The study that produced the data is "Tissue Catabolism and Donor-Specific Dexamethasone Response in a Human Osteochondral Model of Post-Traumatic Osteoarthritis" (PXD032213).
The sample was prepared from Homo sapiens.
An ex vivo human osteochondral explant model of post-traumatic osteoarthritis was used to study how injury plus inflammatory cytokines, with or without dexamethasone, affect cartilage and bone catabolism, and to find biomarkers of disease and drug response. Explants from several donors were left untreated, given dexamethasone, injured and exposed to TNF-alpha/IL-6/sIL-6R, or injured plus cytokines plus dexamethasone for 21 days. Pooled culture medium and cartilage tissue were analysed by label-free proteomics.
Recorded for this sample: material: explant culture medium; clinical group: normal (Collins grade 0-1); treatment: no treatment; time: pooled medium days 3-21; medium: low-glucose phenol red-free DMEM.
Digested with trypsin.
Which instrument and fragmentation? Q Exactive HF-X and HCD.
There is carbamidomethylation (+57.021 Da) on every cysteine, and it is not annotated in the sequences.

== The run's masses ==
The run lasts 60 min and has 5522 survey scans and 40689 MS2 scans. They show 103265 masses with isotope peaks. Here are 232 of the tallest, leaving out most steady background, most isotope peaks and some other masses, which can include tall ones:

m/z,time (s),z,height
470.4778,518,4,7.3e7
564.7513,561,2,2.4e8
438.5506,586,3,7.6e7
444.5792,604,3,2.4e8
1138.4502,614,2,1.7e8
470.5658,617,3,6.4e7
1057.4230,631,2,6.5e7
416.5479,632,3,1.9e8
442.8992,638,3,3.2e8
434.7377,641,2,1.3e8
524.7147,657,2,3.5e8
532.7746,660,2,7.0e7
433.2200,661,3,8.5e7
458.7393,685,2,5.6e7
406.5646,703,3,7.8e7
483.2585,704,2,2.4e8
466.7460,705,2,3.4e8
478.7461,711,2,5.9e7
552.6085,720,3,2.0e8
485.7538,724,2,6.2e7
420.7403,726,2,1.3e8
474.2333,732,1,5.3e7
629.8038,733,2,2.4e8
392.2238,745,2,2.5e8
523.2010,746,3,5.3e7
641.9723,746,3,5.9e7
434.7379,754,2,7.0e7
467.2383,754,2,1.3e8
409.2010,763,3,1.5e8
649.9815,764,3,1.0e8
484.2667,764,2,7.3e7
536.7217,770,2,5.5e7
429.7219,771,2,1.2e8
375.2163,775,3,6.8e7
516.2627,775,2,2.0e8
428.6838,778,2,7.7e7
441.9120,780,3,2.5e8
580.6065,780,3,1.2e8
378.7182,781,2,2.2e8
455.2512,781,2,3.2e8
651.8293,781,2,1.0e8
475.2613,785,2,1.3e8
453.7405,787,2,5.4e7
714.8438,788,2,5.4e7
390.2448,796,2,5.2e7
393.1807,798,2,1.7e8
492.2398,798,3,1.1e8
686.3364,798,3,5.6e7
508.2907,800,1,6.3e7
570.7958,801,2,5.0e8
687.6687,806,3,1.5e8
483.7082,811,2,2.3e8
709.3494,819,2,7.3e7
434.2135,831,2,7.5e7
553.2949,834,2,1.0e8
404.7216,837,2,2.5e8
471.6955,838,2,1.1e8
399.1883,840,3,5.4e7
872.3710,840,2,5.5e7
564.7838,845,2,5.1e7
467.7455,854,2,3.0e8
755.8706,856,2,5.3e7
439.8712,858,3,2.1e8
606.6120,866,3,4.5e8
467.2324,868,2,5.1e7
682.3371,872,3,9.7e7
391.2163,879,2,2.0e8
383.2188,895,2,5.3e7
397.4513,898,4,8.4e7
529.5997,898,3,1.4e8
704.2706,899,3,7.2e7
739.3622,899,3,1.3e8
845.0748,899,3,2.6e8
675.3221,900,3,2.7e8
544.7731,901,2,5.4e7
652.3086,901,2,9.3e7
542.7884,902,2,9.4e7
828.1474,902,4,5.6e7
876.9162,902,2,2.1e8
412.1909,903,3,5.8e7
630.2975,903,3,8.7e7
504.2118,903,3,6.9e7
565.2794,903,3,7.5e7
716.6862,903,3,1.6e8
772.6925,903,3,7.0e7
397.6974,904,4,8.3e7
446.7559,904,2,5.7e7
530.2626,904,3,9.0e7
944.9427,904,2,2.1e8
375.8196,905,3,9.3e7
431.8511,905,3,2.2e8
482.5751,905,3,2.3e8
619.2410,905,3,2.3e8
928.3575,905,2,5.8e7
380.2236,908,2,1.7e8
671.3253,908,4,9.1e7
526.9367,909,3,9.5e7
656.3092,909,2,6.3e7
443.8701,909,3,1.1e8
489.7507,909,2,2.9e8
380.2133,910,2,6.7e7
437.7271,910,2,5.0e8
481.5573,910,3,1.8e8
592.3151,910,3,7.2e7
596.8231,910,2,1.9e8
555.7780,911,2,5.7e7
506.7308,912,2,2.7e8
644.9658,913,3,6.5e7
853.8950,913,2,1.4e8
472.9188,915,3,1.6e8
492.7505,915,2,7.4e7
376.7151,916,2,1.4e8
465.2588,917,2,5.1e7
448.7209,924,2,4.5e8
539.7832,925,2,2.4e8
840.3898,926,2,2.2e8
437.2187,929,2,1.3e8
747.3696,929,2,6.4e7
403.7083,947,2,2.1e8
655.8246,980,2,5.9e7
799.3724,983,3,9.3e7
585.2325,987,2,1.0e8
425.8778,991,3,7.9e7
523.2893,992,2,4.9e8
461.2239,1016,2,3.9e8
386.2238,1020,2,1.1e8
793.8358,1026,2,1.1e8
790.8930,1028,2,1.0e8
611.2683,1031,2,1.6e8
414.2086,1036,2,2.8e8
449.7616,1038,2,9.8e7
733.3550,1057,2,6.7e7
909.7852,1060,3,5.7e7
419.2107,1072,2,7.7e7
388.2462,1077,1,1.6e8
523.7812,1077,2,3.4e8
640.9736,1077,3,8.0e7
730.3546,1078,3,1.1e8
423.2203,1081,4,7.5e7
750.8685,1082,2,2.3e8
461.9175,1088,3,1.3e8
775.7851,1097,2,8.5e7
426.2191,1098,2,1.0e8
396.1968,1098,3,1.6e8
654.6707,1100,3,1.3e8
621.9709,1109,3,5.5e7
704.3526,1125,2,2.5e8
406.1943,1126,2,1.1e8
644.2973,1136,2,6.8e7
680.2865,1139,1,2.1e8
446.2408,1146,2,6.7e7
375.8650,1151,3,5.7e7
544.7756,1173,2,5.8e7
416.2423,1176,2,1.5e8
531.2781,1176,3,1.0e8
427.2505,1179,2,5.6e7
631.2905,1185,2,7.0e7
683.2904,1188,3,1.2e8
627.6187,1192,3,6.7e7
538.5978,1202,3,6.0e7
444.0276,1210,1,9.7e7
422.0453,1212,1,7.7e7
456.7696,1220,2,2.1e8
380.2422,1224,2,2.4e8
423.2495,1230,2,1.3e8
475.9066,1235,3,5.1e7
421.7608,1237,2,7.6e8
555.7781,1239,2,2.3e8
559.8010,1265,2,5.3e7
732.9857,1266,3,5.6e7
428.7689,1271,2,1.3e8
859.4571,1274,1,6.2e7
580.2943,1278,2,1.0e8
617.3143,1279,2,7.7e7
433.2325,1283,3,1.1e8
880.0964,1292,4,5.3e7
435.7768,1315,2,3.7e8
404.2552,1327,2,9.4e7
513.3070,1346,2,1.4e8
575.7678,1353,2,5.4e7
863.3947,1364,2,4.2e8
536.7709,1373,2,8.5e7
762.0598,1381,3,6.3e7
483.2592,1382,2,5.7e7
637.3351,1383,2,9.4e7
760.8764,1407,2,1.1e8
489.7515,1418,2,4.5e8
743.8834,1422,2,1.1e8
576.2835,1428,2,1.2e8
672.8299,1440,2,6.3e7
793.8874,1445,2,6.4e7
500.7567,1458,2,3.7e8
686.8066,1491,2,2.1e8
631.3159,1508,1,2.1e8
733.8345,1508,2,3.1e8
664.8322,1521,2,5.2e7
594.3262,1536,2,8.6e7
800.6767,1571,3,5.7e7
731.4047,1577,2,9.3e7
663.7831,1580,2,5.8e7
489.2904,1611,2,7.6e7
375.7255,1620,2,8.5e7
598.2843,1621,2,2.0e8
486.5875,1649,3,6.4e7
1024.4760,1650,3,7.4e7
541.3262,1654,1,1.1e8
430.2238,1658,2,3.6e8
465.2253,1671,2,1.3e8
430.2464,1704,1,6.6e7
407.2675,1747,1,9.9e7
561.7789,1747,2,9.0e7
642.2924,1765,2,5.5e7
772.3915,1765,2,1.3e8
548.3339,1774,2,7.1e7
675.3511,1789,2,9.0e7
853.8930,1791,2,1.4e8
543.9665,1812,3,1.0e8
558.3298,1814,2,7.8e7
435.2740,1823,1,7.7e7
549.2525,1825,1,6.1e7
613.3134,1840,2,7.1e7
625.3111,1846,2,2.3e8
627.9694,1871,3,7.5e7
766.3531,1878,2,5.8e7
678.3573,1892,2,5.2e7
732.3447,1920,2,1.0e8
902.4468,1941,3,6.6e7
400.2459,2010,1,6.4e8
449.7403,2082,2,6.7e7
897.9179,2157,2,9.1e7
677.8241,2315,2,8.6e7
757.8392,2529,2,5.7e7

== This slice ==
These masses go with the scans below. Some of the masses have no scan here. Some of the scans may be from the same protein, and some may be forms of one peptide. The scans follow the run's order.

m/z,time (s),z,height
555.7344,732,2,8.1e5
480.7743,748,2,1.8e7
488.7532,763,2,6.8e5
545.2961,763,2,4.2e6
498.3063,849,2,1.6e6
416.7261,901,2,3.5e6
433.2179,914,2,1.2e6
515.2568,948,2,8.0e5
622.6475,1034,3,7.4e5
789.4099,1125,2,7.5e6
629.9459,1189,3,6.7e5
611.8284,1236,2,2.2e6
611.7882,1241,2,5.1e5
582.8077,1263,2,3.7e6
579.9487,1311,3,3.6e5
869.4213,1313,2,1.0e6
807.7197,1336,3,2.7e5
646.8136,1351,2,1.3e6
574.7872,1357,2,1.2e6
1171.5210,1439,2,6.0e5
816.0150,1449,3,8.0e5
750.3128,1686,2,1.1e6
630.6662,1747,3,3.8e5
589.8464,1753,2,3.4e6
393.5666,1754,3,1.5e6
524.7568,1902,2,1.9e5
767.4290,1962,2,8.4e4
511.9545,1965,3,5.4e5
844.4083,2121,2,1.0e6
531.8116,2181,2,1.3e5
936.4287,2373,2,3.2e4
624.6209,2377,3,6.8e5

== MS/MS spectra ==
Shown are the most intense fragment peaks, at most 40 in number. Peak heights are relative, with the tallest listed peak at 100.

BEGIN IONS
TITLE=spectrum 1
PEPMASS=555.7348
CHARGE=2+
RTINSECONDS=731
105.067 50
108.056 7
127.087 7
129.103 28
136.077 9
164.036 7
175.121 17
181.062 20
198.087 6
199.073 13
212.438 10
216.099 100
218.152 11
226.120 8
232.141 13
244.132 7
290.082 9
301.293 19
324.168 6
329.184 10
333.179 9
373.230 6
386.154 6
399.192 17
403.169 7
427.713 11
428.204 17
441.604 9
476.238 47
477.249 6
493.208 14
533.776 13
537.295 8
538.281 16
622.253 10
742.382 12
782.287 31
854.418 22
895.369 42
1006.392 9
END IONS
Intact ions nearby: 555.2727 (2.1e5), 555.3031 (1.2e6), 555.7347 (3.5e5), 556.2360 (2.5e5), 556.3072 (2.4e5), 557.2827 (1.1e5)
Likeliest peptide: SQLCECDKA, very high
From: Phospholipase A2, membrane associated (PLA2G2A, P14555)
Explained peaks: y2 at 218.152 | y3 at 333.179 | y4 at 493.208 | y5 at 622.253 | y6 at 782.287 | y7 at 895.369 | b2 at 216.099 | b3 at 329.184 | b2-H2O at 198.087 | b2-NH3 at 199.073 | internal-LCE at 403.169

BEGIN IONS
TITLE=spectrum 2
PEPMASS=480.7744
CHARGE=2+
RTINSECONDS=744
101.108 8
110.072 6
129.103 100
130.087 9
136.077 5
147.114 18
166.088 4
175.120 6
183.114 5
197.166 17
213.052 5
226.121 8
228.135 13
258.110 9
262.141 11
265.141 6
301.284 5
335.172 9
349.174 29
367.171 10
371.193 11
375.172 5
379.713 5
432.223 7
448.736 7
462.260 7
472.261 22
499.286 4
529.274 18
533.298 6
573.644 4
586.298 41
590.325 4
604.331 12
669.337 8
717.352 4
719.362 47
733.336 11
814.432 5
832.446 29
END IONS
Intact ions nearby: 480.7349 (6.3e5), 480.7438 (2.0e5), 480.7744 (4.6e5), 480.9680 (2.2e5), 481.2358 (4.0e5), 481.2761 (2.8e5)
Likeliest peptide: KIDAAISDK, very high
From: Stromelysin-1 (MMP3, P08254)
Explained peaks: y1 at 147.114 | y2 at 262.141 | y3 at 349.174 | y4 at 462.260 | y5 at 533.298 | y6 at 604.331 | y7 at 719.362 | y8 at 832.446 | b5 at 499.286 | b8 at 814.432 | y1-H2O at 129.103 | y1-NH3 at 130.087 | a1 at 101.108 | parent-NH3^2 at 472.261 | internal-DAA at 258.110 | internal-IDAA at 371.193

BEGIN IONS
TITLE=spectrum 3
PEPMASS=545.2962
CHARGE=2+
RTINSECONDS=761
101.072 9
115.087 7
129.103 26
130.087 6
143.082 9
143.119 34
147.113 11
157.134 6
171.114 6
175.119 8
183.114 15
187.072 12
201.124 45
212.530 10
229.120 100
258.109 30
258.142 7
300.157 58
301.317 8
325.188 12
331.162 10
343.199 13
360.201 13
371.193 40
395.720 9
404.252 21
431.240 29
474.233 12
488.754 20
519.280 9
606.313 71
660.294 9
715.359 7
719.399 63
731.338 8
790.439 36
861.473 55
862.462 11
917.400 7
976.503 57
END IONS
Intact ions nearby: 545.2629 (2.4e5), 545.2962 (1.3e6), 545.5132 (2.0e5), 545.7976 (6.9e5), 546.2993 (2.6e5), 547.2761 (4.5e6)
Likeliest peptide: IDAAISDKEK, very high
From: Stromelysin-1 (MMP3, P08254)
Explained peaks: y1 at 147.113 | y3 at 404.252 | y4 at 519.280 | y5 at 606.313 | y6 at 719.399 | y6^2 at 360.201 | y7 at 790.439 | y7^2 at 395.720 | y8 at 861.473 | y8^2 at 431.240 | y9 at 976.503 | y9^2 at 488.754 | b2 at 229.120 | b3 at 300.157 | b4 at 371.193 | y1-H2O at 129.103 | y1-NH3 at 130.087 | a2 at 201.124 | a4 at 343.199 | internal-AA-CO at 115.087 | internal-AA at 143.082 | internal-DA at 187.072 | internal-DAA at 258.109 | internal-SDK at 331.162

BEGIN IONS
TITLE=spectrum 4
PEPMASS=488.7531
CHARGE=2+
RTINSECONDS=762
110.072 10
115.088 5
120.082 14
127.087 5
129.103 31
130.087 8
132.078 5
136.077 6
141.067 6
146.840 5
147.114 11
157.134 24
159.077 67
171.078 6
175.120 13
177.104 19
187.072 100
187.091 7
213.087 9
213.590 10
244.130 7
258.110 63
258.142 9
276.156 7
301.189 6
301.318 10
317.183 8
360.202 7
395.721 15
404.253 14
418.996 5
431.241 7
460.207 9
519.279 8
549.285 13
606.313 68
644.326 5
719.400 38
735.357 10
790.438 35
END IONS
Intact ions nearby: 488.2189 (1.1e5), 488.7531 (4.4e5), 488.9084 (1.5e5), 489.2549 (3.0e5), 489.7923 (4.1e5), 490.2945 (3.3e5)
Against scan 3, the neutral mass is about 113.09 Da lighter. The two peak together, so the shorter may have broken off the longer in the ion source. Recurring here: that scan's y3, y4, y5, y6, y6^2, y7, y7^2 and y8^2. Moved by the same mass: that scan's b3 to 187.072 (b2 here), b4 to 258.110 (b3 here).
Likeliest peptide: DAAISDKEK, very high
From: Stromelysin-1 (MMP3, P08254)
Explained peaks: y1 at 147.114 | y2 at 276.156 | y3 at 404.253 | y4 at 519.279 | y5 at 606.313 | y6 at 719.400 | y6^2 at 360.202 | y7 at 790.438 | y7^2 at 395.721 | y8^2 at 431.241 | b2 at 187.072 | b3 at 258.110 | y1-H2O at 129.103 | y1-NH3 at 130.087 | a2 at 159.077 | internal-DK at 244.130 | internal-SDKE at 460.207

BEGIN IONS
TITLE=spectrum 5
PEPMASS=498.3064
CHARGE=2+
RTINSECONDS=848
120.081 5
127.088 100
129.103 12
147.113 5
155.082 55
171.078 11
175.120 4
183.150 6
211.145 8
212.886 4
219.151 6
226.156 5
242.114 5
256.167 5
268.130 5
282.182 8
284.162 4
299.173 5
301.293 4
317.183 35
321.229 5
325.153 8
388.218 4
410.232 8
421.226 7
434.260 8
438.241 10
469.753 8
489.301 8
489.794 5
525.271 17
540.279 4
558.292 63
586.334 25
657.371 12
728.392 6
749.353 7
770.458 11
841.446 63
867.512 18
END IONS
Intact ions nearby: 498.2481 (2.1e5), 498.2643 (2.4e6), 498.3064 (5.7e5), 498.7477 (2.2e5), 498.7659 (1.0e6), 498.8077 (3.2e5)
Likeliest peptide: KPLAPGSIGR, very high
From: Collagen alpha-3(IX) chain (COL9A3, Q14050)
Explained peaks: y1 at 175.120 | y6 at 586.334 | y7 at 657.371 | y8 at 770.458 | y9 at 867.512 | y9^2 at 434.260 | b2 at 226.156 | b3-H2O at 321.229 | parent-H2O^2 at 489.301 | parent-NH3^2 at 489.794 | internal-PGS at 242.114 | internal-PLA at 282.182

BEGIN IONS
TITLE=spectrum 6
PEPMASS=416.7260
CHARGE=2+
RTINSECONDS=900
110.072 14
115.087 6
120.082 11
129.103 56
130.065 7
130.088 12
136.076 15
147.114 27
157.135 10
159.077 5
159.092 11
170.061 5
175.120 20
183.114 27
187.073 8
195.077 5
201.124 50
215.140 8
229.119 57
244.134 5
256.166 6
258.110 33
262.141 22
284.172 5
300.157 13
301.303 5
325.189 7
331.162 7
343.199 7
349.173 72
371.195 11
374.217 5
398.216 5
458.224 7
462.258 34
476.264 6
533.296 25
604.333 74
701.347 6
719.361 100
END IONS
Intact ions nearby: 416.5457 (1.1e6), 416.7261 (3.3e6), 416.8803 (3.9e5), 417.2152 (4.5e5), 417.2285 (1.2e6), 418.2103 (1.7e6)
Relative to scan 2, this peptide measures about 128.10 Da lighter. The peaks in common include that scan's y1, y2, y3, y4, y5, y6 and y7. Shifted by that mass: scan 2's b5 to 371.195 (b4 here).
Likeliest peptide: IDAAISDK, very high
From: Stromelysin-1 (MMP3, P08254)
Explained peaks: y1 at 147.114 | y2 at 262.141 | y3 at 349.173 | y4 at 462.258 | y5 at 533.296 | y6 at 604.333 | y7 at 719.361 | b2 at 229.119 | b3 at 300.157 | b4 at 371.195 | y1-H2O at 129.103 | y1-NH3 at 130.088 | y2-H2O at 244.134 | y3-H2O at 331.162 | y7-H2O at 701.347 | a2 at 201.124 | a4 at 343.199 | internal-DA-CO at 159.077 | internal-DA at 187.073 | internal-AAI at 256.166 | internal-DAA at 258.110

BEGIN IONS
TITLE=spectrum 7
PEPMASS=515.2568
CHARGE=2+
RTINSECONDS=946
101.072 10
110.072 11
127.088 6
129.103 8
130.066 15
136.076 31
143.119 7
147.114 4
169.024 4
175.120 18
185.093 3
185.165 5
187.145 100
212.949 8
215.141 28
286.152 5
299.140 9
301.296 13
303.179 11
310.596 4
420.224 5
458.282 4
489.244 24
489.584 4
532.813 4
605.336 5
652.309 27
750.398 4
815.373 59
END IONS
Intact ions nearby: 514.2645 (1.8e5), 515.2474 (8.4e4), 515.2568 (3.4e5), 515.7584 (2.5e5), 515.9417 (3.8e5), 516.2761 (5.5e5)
Likeliest peptide: TIYYGEQR, very high
From: Osteomodulin (OMD, Q99983)
Explained peaks: y1 at 175.120 | y2 at 303.179 | y4 at 489.244 | y5 at 652.309 | y6 at 815.373 | b2 at 215.141 | y2-NH3 at 286.152 | a2 at 187.145 | Imm-Q at 101.072 | Imm-Y at 136.076

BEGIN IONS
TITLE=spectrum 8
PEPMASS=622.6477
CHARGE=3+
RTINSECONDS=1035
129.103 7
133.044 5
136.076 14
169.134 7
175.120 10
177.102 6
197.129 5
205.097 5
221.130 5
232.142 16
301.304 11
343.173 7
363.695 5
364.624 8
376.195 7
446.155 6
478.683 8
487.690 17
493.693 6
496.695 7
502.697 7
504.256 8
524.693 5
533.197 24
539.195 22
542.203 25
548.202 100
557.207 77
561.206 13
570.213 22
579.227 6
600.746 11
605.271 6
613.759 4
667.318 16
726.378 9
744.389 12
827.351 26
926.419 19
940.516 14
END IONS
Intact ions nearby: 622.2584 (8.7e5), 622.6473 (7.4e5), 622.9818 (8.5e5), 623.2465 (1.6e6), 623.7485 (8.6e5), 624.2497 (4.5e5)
Likeliest peptide: KSVSPSASPVVCYQSNR, high
From: Follistatin-related protein 1 (FSTL1, Q12841)
Explained peaks: y1 at 175.120 | y3 at 376.195 | y4 at 504.256 | y5 at 667.318 | y6 at 827.351 | y7 at 926.419 | b8 at 744.389 | b10 at 940.516 | b8-H2O at 726.378 | b8-H2O^2 at 363.695 | internal-CYQS at 539.195 | Imm-C(cam) at 133.044 | Imm-Y at 136.076

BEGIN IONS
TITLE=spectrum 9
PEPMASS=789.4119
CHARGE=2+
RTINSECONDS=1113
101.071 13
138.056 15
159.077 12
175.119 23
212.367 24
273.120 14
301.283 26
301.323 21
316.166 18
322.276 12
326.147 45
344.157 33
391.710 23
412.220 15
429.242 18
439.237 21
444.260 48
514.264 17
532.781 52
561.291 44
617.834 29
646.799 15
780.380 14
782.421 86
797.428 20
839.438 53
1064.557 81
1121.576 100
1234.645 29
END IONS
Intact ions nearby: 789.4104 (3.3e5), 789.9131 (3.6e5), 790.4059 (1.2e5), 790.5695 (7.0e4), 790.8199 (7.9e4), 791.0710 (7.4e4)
Likeliest peptide: GSAGALGPQGPP[Oxidation]GAP[Oxidation]GVR, very low
From: Collagen alpha-3(IX) chain (COL9A3, Q14050), if the peptide is right
Explained peaks: y1 at 175.119 | y4 at 444.260 | y8 at 782.421 | y9 at 839.438 | y11 at 1064.557 | y11^2 at 532.781 | y12 at 1121.576 | y12^2 at 561.291 | y13 at 1234.645 | y13^2 at 617.834 | b4 at 273.120 | b5 at 344.157 | b7 at 514.264 | b5-H2O at 326.147 | b6-H2O at 439.237 | a5 at 316.166 | internal-SA at 159.077 | Imm-Q at 101.071

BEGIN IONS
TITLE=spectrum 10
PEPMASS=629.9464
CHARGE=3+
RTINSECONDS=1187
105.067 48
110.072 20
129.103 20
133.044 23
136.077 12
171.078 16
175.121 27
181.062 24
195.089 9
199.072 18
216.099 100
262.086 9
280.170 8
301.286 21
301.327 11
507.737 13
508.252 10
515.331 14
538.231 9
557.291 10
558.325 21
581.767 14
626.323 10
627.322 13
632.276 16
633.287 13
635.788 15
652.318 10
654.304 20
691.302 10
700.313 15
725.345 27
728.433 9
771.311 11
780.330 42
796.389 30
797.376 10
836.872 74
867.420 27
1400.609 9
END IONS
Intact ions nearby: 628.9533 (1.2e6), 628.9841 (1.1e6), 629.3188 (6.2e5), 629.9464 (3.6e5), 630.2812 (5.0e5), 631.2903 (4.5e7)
Likeliest peptide: SQLCECDKAAATCFAR, very high
From: Phospholipase A2, membrane associated (PLA2G2A, P14555)
Explained peaks: y1 at 175.121 | y5 at 654.304 | y6 at 725.345 | y7 at 796.389 | y8 at 867.420 | y11^2 at 635.788 | y12^2 at 700.313 | y13^2 at 780.330 | y14^2 at 836.872 | b2 at 216.099 | y12-H2O^2 at 691.302 | b2-NH3 at 199.072 | internal-TC at 262.086 | Imm-C(cam) at 133.044

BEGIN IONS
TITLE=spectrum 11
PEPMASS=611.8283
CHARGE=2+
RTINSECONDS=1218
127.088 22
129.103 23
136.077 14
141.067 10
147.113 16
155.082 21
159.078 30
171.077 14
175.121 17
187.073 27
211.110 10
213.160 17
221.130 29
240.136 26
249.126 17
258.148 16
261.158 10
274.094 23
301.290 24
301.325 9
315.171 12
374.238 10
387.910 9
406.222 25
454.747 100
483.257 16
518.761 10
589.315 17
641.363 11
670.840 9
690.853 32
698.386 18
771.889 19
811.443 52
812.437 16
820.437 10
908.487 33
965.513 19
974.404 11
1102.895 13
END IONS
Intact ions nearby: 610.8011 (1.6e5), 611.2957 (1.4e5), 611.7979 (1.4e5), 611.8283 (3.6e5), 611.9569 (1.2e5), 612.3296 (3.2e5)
Likeliest peptide: GSLGPP[Oxidation]GPP[Oxidation]GLGGK, moderate
From: Collagen alpha-3(IX) chain (COL9A3, Q14050), if the peptide is right
Explained peaks: y1 at 147.113 | y3 at 261.158 | y4 at 374.238 | y7 at 641.363 | y8 at 698.386 | y9 at 811.443 | y9^2 at 406.222 | y10 at 908.487 | y10^2 at 454.747 | y11 at 965.513 | y11^2 at 483.257 | b3 at 258.148 | b4 at 315.171 | y1-H2O at 129.103 | b3-H2O at 240.136 | internal-GP-CO at 127.088 | internal-GP at 155.082 | internal-P[Oxidation]G at 171.077 | internal-PP[Oxidation] at 211.110

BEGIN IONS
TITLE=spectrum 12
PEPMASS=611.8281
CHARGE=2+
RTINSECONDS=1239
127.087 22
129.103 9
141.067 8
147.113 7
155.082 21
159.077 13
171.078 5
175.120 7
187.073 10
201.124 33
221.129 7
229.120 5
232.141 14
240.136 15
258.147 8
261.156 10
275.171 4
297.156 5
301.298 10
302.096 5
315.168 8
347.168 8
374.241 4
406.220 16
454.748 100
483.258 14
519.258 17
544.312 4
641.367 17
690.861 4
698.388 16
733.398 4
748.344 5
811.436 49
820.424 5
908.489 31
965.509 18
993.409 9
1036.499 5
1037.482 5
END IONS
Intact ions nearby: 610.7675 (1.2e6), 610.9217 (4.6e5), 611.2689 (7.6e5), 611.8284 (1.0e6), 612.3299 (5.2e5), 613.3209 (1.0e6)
Likeliest peptide: GSLGPP[Oxidation]GPP[Oxidation]GLGGK, moderate
From: Collagen alpha-3(IX) chain (COL9A3, Q14050), if the peptide is right
Explained peaks: y1 at 147.113 | y3 at 261.156 | y4 at 374.241 | y6 at 544.312 | y7 at 641.367 | y8 at 698.388 | y9 at 811.436 | y9^2 at 406.220 | y10 at 908.489 | y10^2 at 454.748 | y11 at 965.509 | y11^2 at 483.258 | b3 at 258.147 | b4 at 315.168 | y1-H2O at 129.103 | b3-H2O at 240.136 | b4-H2O at 297.156 | internal-GP-CO at 127.087 | internal-GP at 155.082 | internal-P[Oxidation]G at 171.078 | internal-SL at 201.124

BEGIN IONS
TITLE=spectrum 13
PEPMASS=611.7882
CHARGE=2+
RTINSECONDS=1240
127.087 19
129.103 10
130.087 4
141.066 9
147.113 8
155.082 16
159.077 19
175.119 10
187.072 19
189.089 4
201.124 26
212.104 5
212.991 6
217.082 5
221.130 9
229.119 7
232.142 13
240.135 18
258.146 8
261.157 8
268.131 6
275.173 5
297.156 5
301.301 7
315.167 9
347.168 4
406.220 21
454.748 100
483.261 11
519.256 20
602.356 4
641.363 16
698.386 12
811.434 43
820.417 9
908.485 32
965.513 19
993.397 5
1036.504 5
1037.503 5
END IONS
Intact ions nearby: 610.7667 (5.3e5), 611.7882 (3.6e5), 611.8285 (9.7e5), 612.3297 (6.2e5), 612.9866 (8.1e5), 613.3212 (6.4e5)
Likeliest peptide: GEDTSMN[Deamidated]LVQK, high
From: Stromelysin-1 (MMP3, P08254)
Explained peaks: y1 at 147.113 | y2 at 275.173 | y5 at 602.356 | y9 at 1036.504 | b2 at 187.072 | y1-H2O at 129.103 | y1-NH3 at 130.087 | y2-NH3 at 258.146 | a2 at 159.077 | y9 isotope at 1037.503

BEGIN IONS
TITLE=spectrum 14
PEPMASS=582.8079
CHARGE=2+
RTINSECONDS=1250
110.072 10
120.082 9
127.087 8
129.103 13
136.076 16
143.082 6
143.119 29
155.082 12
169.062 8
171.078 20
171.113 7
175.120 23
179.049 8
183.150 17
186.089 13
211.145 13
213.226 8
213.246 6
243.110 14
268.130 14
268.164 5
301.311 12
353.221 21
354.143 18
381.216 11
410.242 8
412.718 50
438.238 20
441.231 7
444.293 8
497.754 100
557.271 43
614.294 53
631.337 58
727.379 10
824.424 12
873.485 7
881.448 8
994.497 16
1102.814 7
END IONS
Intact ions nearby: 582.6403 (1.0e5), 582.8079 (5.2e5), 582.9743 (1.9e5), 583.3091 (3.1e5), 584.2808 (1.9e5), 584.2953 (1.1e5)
Likeliest peptide: GLP[Oxidation]GPLGPP[Oxidation]GDR, moderate
From: Collagen alpha-3(IX) chain (COL9A3, Q14050), if the peptide is right
Explained peaks: y1 at 175.120 | y5 at 557.271 | y6 at 614.294 | y7 at 727.379 | y8 at 824.424 | y8^2 at 412.718 | y9 at 881.448 | y9^2 at 441.231 | y10 at 994.497 | y10^2 at 497.754 | b2 at 171.113 | b5 at 438.238 | a2 at 143.119 | a5 at 410.242 | internal-GP-CO at 127.087 | internal-P[Oxidation]G-CO at 143.082 | internal-GP at 155.082 | internal-P[Oxidation]G at 171.078 | internal-PL-CO at 183.150 | internal-PL at 211.145 | internal-P[Oxidation]GP at 268.130 | internal-LP[Oxidation]GP at 381.216

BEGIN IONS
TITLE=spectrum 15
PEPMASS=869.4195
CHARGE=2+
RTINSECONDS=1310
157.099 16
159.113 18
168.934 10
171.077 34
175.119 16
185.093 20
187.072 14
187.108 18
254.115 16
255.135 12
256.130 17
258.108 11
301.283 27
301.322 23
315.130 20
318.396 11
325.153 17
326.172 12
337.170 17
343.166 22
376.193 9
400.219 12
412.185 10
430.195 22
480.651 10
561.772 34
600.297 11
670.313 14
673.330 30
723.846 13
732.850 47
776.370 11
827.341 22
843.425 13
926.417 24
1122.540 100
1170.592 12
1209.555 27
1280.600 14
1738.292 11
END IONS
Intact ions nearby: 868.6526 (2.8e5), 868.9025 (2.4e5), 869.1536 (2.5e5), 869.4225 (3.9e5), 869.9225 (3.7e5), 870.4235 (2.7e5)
Relative to scan 8, this peptide measures about 128.10 Da lighter. The peaks in common include that scan's y1, y3, y6 and y7.
Likeliest peptide: SVSPSASPVVCYQSNR, very high
From: Follistatin-related protein 1 (FSTL1, Q12841)
Explained peaks: y1 at 175.119 | y3 at 376.193 | y6 at 827.341 | y7 at 926.417 | y9 at 1122.540 | y9^2 at 561.772 | y10 at 1209.555 | y11 at 1280.600 | y13^2 at 732.850 | y14^2 at 776.370 | b2 at 187.108 | y13-H2O^2 at 723.846 | b3-H2O at 256.130 | a2 at 159.113 | internal-SP-CO at 157.099 | internal-SP at 185.093

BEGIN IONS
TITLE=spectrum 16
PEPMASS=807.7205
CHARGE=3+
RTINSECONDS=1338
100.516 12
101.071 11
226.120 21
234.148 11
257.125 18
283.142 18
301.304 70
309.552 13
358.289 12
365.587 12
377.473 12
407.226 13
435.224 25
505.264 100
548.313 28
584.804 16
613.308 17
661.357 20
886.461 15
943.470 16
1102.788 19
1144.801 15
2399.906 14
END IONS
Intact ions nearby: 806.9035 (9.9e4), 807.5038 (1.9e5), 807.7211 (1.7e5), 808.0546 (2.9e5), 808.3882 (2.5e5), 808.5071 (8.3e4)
Likeliest peptide: GAAGAGLDGPEGDQGPQGPQGVP[Oxidation]GTSK, low
From: Collagen alpha-3(IX) chain (COL9A3, Q14050), if the peptide is right
Explained peaks: y2 at 234.148 | y5 at 505.264 | y7 at 661.357 | y9 at 886.461 | y10 at 943.470 | y12^2 at 584.804 | y13^2 at 613.308 | b4 at 257.125 | y9-NH3^2 at 435.224 | a2 at 101.071 | internal-PQ at 226.120 | internal-QGP at 283.142

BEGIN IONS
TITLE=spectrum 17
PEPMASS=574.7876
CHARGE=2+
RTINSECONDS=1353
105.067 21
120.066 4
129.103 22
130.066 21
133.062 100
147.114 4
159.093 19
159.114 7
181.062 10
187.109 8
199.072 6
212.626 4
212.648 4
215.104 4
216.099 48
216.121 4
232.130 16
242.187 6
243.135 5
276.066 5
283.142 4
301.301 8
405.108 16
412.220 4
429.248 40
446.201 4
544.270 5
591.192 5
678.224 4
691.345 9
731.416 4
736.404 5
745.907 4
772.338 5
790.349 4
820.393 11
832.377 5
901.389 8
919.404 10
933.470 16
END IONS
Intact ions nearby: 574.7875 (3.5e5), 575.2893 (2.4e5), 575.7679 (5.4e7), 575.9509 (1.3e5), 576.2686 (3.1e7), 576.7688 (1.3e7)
Likeliest peptide: SQLEFDPNAK, very high
From: Stromelysin-1 (MMP3, P08254)
Explained peaks: y1 at 147.114 | y4 at 429.248 | y6 at 691.345 | y7 at 820.393 | y8 at 933.470 | b2 at 216.099 | y1-H2O at 129.103 | y4-NH3 at 412.220 | b2-NH3 at 199.072 | internal-PNA at 283.142

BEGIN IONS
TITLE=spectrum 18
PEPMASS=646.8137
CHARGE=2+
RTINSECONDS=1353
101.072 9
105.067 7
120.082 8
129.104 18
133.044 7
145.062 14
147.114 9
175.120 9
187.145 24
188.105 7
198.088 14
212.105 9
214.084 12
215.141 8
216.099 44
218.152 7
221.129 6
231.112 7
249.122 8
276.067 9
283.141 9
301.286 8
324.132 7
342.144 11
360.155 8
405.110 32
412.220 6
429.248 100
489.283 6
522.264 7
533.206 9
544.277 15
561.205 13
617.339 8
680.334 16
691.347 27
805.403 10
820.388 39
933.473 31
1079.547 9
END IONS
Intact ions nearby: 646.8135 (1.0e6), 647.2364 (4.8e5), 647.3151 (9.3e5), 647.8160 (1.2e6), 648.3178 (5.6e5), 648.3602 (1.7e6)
Relative to scan 17, this peptide measures about 144.05 Da heavier. The peaks in common include scan 17's y1, y4, y6, y7 and y8. Moved by the same mass: that scan's b2 to 360.155 (b4 here).
Likeliest peptide: GSSQLEFDPNAK, very high
From: Stromelysin-1 (MMP3, P08254)
Explained peaks: y1 at 147.114 | y2 at 218.152 | y4 at 429.248 | y5 at 544.277 | y6 at 691.347 | y7 at 820.388 | y8 at 933.473 | b2 at 145.062 | b4 at 360.155 | y1-H2O at 129.104 | y4-NH3 at 412.220 | y9-H2O^2 at 522.264 | b3-H2O at 214.084 | b4-H2O at 342.144 | internal-SQ-CO at 188.105 | internal-SQ-H2O at 198.088 | internal-PN at 212.105 | internal-SQ at 216.099 | internal-PNA at 283.141 | Imm-Q at 101.072 | Imm-F at 120.082

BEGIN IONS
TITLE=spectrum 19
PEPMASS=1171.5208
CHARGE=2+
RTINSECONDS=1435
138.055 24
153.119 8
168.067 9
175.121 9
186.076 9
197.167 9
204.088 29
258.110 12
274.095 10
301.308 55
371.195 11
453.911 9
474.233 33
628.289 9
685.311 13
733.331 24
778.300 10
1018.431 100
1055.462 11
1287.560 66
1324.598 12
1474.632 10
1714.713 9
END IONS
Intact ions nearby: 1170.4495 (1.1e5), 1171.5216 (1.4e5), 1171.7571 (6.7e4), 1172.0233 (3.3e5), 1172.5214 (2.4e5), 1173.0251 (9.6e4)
Likeliest peptide: AGELGEAGPSGEP[Oxidation]GVP[Oxidation]GDAGMP[Oxidation]GER, low
From: Collagen alpha-3(IX) chain (COL9A3, Q14050), if the peptide is right
Explained peaks: y1 at 175.121 | y4 at 474.233 | y7 at 733.331 | y10 at 1018.431 | y13 at 1287.560 | y18 at 1714.713 | b3 at 258.110 | b4 at 371.195 | b7 at 628.289 | b8 at 685.311 | b12 at 1055.462 | b15 at 1324.598

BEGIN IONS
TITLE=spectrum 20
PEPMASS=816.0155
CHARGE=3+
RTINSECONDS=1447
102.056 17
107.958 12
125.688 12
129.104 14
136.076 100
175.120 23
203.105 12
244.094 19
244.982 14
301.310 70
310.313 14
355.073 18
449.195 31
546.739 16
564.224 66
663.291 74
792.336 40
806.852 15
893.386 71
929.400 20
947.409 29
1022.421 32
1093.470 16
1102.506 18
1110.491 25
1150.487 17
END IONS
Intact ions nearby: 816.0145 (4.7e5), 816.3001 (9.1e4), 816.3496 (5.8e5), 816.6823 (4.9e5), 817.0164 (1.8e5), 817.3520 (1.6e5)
Likeliest peptide: KCALEDETYADGAETEVDCNR, very high
From: Follistatin-related protein 1 (FSTL1, Q12841)
Explained peaks: y1 at 175.120 | y3 at 449.195 | y4 at 564.224 | y5 at 663.291 | y6 at 792.336 | y7 at 893.386 | y8 at 1022.421 | y9 at 1093.470 | y10 at 1150.487 | b8 at 947.409 | b9 at 1110.491 | b8-H2O at 929.400 | b9-H2O^2 at 546.739 | internal-ADG at 244.094 | Imm-E at 102.056 | Imm-Y at 136.076

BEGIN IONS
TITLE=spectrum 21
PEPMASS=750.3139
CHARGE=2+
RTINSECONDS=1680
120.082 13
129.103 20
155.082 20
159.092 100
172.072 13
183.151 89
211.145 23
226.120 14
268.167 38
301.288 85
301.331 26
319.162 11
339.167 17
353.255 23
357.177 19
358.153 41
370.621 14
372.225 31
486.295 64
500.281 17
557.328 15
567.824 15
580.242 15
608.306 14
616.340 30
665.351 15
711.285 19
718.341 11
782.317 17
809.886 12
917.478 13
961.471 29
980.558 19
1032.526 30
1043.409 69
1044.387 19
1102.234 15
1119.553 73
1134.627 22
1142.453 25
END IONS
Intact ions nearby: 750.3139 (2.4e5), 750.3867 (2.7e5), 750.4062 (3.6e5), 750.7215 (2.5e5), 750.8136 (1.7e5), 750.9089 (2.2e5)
Likeliest peptide: GNWVCTAMTCDGK, very high
From: Follistatin-related protein 1 (FSTL1, Q12841)
Explained peaks: y3 at 319.162 | y5 at 580.242 | y6 at 711.285 | y7 at 782.317 | y9 at 1043.409 | y10 at 1142.453 | b2 at 172.072 | b3 at 358.153 | y1-H2O at 129.103 | Imm-W at 159.092

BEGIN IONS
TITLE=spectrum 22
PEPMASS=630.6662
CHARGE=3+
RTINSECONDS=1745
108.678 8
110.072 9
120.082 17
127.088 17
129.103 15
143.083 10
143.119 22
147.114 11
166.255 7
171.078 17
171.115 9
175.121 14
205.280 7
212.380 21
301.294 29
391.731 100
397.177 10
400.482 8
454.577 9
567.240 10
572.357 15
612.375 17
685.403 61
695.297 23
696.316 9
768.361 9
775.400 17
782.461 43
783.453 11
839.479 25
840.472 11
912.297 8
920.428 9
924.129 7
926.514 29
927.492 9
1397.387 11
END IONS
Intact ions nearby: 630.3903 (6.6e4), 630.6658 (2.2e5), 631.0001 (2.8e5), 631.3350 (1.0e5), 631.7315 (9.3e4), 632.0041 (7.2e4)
Likeliest peptide: GLP[Oxidation]GPP[Oxidation]GEAGVSGPP[Oxidation]GGIGLR, very low
From: Collagen alpha-3(IX) chain (COL9A3, Q14050), if the peptide is right
Explained peaks: y1 at 175.121 | y6 at 572.357 | y7 at 685.403 | y8 at 782.461 | y8^2 at 391.731 | y9 at 839.479 | y10 at 926.514 | y17^2 at 775.400 | b2 at 171.115 | a2 at 143.119 | internal-P[Oxidation]G-CO at 143.083 | internal-P[Oxidation]G at 171.078 | internal-PP[Oxidation]GE at 397.177

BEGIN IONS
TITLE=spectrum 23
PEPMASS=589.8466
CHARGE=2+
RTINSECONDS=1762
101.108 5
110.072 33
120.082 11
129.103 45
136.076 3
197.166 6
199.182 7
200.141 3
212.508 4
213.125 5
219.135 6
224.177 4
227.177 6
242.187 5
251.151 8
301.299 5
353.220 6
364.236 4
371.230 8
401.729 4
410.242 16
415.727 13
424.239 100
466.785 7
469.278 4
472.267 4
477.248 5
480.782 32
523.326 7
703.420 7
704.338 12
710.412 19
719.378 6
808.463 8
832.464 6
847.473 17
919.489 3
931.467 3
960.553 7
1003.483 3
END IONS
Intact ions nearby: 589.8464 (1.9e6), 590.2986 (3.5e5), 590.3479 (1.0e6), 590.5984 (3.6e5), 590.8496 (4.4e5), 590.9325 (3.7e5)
Likeliest peptide: KLEPELHLIS, very high
From: Stromelysin-1 (MMP3, P08254)
Explained peaks: y2 at 219.135 | y4 at 469.278 | y7 at 808.463 | b2 at 242.187 | b3 at 371.230 | b6 at 710.412 | b7 at 847.473 | b7^2 at 424.239 | b8 at 960.553 | b8^2 at 480.782 | y8-H2O at 919.489 | b2-H2O at 224.177 | b3-H2O at 353.220 | b7-NH3^2 at 415.727 | b8-NH3^2 at 472.267 | a1 at 101.108 | internal-LI-CO at 199.182 | internal-LI at 227.177 | internal-LH at 251.151 | internal-LHL at 364.236 | internal-PELH at 477.248 | internal-PELHLI at 703.420 | Imm-H at 110.072

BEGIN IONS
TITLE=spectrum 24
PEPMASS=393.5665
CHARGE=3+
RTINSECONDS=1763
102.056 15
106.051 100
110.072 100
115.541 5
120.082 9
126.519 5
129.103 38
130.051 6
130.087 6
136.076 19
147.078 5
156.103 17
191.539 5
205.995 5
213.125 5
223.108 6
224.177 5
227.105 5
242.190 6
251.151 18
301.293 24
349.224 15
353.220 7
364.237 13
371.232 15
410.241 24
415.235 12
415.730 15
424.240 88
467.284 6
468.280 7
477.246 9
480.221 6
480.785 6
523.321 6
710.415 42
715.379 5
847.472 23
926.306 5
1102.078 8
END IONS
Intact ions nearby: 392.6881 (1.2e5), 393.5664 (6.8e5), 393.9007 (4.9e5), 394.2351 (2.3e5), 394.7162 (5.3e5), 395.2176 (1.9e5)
Same neutral mass as scan 23, at another charge and at about the same time. The peaks in common include that scan's b2, b3, b6, b7, b7^2 and b8^2.
Likeliest peptide: KLEPELHLIS, very high
From: Stromelysin-1 (MMP3, P08254)
Explained peaks: y1 at 106.051 | b2 at 242.190 | b3 at 371.232 | b4 at 468.280 | b6 at 710.415 | b7 at 847.472 | b7^2 at 424.240 | b8^2 at 480.785 | b2-H2O at 224.177 | b3-H2O at 353.220 | b7-H2O^2 at 415.235 | b7-NH3^2 at 415.730 | internal-EP at 227.105 | internal-LH at 251.151 | internal-LHL at 364.237 | Imm-E at 102.056 | Imm-H at 110.072

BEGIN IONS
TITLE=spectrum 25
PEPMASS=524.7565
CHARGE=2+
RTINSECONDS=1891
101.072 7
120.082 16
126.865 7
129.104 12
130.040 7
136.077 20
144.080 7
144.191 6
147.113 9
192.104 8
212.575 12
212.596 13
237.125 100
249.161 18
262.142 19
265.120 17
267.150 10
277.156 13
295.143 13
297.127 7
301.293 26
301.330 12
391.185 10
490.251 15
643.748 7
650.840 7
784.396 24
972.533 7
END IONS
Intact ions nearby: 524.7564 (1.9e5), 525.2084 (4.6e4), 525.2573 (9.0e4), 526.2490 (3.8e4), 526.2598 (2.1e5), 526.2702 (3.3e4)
Likeliest peptide: TYFFVEDK, very high
From: Stromelysin-1 (MMP3, P08254)
Explained peaks: y1 at 147.113 | y2 at 262.142 | y3 at 391.185 | y4 at 490.251 | y6 at 784.396 | b2 at 265.120 | y1-H2O at 129.104 | a2 at 237.125 | Imm-F at 120.082 | Imm-Y at 136.077

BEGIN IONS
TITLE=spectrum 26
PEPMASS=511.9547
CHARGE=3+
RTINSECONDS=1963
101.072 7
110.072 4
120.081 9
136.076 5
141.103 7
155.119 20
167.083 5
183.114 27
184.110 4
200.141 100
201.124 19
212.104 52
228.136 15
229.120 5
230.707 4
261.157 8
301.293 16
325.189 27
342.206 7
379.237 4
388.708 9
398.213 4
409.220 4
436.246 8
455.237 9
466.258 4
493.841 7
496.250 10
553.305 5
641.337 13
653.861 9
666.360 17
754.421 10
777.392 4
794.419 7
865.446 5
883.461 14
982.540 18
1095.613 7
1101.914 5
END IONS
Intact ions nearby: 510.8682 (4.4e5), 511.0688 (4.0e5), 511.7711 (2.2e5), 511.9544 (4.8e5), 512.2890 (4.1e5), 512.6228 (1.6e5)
Likeliest peptide: NLPNIVELSVGHNK, very high
From: Osteomodulin (OMD, Q99983)
Explained peaks: y2 at 261.157 | y3 at 398.213 | y4 at 455.237 | y6 at 641.337 | y7 at 754.421 | y8 at 883.461 | y9 at 982.540 | y10 at 1095.613 | y12^2 at 653.861 | y12^3 at 436.246 | b2 at 228.136 | b3 at 325.189 | y8-H2O at 865.446 | a2 at 200.141 | internal-LS-H2O at 183.114 | internal-PN-CO at 184.110 | internal-LS at 201.124 | internal-PN at 212.104 | internal-VE at 229.120 | internal-IVE at 342.206 | Imm-H at 110.072

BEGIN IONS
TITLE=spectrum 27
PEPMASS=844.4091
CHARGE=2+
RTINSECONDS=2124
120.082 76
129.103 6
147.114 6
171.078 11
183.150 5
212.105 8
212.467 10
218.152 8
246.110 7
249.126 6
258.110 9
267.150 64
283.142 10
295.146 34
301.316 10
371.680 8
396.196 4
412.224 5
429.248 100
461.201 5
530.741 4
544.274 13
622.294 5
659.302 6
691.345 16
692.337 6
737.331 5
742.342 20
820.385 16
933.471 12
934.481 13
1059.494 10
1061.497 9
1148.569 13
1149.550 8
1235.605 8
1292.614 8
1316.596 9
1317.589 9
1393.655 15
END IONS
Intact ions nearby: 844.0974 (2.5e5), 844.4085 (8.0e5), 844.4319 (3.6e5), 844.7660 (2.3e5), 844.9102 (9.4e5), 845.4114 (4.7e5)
Compared with scan 18, this peptide measures about 395.19 Da heavier. Shared peaks include scan 18's y1, y2, y4, y5, y6, y7 and y8.
Likeliest peptide: FFTGSSQLEFDPNAK, very high
From: Stromelysin-1 (MMP3, P08254)
Explained peaks: y1 at 147.114 | y2 at 218.152 | y4 at 429.248 | y5 at 544.274 | y6 at 691.345 | y7 at 820.385 | y8 at 933.471 | y10 at 1148.569 | y11 at 1235.605 | y12 at 1292.614 | y13 at 1393.655 | b2 at 295.146 | b3 at 396.196 | y1-H2O at 129.103 | y4-NH3 at 412.224 | b7-H2O at 737.331 | a2 at 267.150 | internal-PN at 212.105 | internal-TGS at 246.110 | internal-FT at 249.126 | internal-PNA at 283.142 | Imm-F at 120.082 | y8 isotope at 934.481

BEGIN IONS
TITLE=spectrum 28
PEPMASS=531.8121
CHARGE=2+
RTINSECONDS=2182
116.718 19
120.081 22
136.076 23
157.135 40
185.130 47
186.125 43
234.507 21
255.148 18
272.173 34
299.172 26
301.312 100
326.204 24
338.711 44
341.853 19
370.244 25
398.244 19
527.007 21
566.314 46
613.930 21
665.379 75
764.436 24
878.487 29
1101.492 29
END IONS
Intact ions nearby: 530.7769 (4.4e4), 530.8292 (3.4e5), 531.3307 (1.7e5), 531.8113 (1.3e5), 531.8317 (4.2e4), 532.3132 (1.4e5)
Likeliest peptide: LANVVFFPR, very high
From: Platelet-derived growth factor D (PDGFD, Q9GZP0)
Explained peaks: y2 at 272.173 | y4 at 566.314 | y5 at 665.379 | y6 at 764.436 | y7 at 878.487 | b2 at 185.130 | b3 at 299.172 | b4 at 398.244 | y2-NH3 at 255.148 | a2 at 157.135 | a4 at 370.244 | Imm-F at 120.081

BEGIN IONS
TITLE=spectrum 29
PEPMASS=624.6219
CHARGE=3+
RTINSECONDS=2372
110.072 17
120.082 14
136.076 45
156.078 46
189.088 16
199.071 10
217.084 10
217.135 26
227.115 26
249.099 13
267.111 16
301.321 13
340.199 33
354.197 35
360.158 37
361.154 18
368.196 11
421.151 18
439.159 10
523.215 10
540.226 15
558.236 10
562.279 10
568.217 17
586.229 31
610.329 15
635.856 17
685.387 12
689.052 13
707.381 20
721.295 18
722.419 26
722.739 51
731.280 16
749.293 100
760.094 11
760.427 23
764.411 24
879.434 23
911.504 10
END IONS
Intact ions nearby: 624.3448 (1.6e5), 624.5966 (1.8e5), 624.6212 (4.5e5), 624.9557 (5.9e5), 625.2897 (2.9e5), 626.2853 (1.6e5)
Likeliest peptide: EHGDFYPFDGPGNVLAH, very high
From: Stromelysin-1 (MMP3, P08254)
Explained peaks: y1 at 156.078 | y2 at 227.115 | y3 at 340.199 | y6 at 610.329 | y7 at 707.381 | y7^2 at 354.197 | y8 at 764.411 | y9 at 879.434 | y11^2 at 562.279 | b2 at 267.111 | b4 at 439.159 | b5 at 586.229 | b6 at 749.293 | b2-H2O at 249.099 | b4-H2O at 421.151 | b5-H2O at 568.217 | b6-H2O at 731.280 | a5 at 558.236 | a6 at 721.295 | internal-PFD at 360.158 | internal-PGNV at 368.196 | Imm-H at 110.072 | Imm-F at 120.082 | Imm-Y at 136.076

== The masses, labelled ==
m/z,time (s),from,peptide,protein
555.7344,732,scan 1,SQLCECDKA,PLA2G2A
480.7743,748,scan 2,KIDAAISDK,MMP3
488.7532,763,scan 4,DAAISDKEK,MMP3
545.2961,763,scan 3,IDAAISDKEK,MMP3
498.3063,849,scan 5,KPLAPGSIGR,COL9A3
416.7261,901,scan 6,IDAAISDK,MMP3
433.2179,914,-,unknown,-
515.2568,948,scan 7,TIYYGEQR,OMD
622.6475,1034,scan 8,KSVSPSASPVVCYQSNR,FSTL1
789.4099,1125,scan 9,GSAGALGPQGPP[Oxidation]GAP[Oxidation]GVR (only a guess),"COL9A3, if the peptide is right"
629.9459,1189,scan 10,SQLCECDKAAATCFAR,PLA2G2A
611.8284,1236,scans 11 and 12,GSLGPP[Oxidation]GPP[Oxidation]GLGGK (uncertain),"COL9A3, if the peptide is right"
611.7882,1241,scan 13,GEDTSMN[Deamidated]LVQK,MMP3
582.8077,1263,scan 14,GLP[Oxidation]GPLGPP[Oxidation]GDR (uncertain),"COL9A3, if the peptide is right"
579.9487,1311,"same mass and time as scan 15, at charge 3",SVSPSASPVVCYQSNR,FSTL1
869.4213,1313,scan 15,SVSPSASPVVCYQSNR,FSTL1
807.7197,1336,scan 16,GAAGAGLDGPEGDQGPQGPQGVP[Oxidation]GTSK (only a guess),"COL9A3, if the peptide is right"
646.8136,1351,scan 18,GSSQLEFDPNAK,MMP3
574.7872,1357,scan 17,SQLEFDPNAK,MMP3
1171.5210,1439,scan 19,AGELGEAGPSGEP[Oxidation]GVP[Oxidation]GDAGMP[Oxidation]GER (only a guess),"COL9A3, if the peptide is right"
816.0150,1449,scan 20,KCALEDETYADGAETEVDCNR,FSTL1
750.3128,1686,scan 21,GNWVCTAMTCDGK,FSTL1
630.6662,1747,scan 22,GLP[Oxidation]GPP[Oxidation]GEAGVSGPP[Oxidation]GGIGLR (only a guess),"COL9A3, if the peptide is right"
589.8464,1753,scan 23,KLEPELHLIS,MMP3
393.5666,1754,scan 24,KLEPELHLIS,MMP3
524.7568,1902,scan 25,TYFFVEDK,MMP3
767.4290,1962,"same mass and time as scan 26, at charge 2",NLPNIVELSVGHNK,OMD
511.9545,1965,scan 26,NLPNIVELSVGHNK,OMD
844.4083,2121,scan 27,FFTGSSQLEFDPNAK,MMP3
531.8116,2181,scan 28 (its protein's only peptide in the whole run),LANVVFFPR,PDGFD (rests on one peptide)
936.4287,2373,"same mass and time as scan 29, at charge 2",EHGDFYPFDGPGNVLAH,MMP3
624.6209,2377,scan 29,EHGDFYPFDGPGNVLAH,MMP3

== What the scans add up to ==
- Scans 1 and 10: 2 peptides of Phospholipase A2, membrane associated (PLA2G2A, P14555). These scans cover residues 105-120 of its 144 residues.
- Scans 2, 3, 4, 6, 13, 17, 18, 23, 24, 25, 27 and 29: 11 peptides of Stromelysin-1 (MMP3, P08254). These scans cover residues 26-36, 167-183, 321-330, 387-397, 400-407 and 449-463 of its 477 residues.
- Scans 7 and 26: 2 peptides of Osteomodulin (OMD, Q99983). These scans cover residues 278-291 and 359-366 of its 421 residues.
- Scans 8, 15, 20 and 21: 4 peptides of Follistatin-related protein 1 (FSTL1, Q12841). These scans cover residues 102-118, 232-252 and 258-270 of its 308 residues.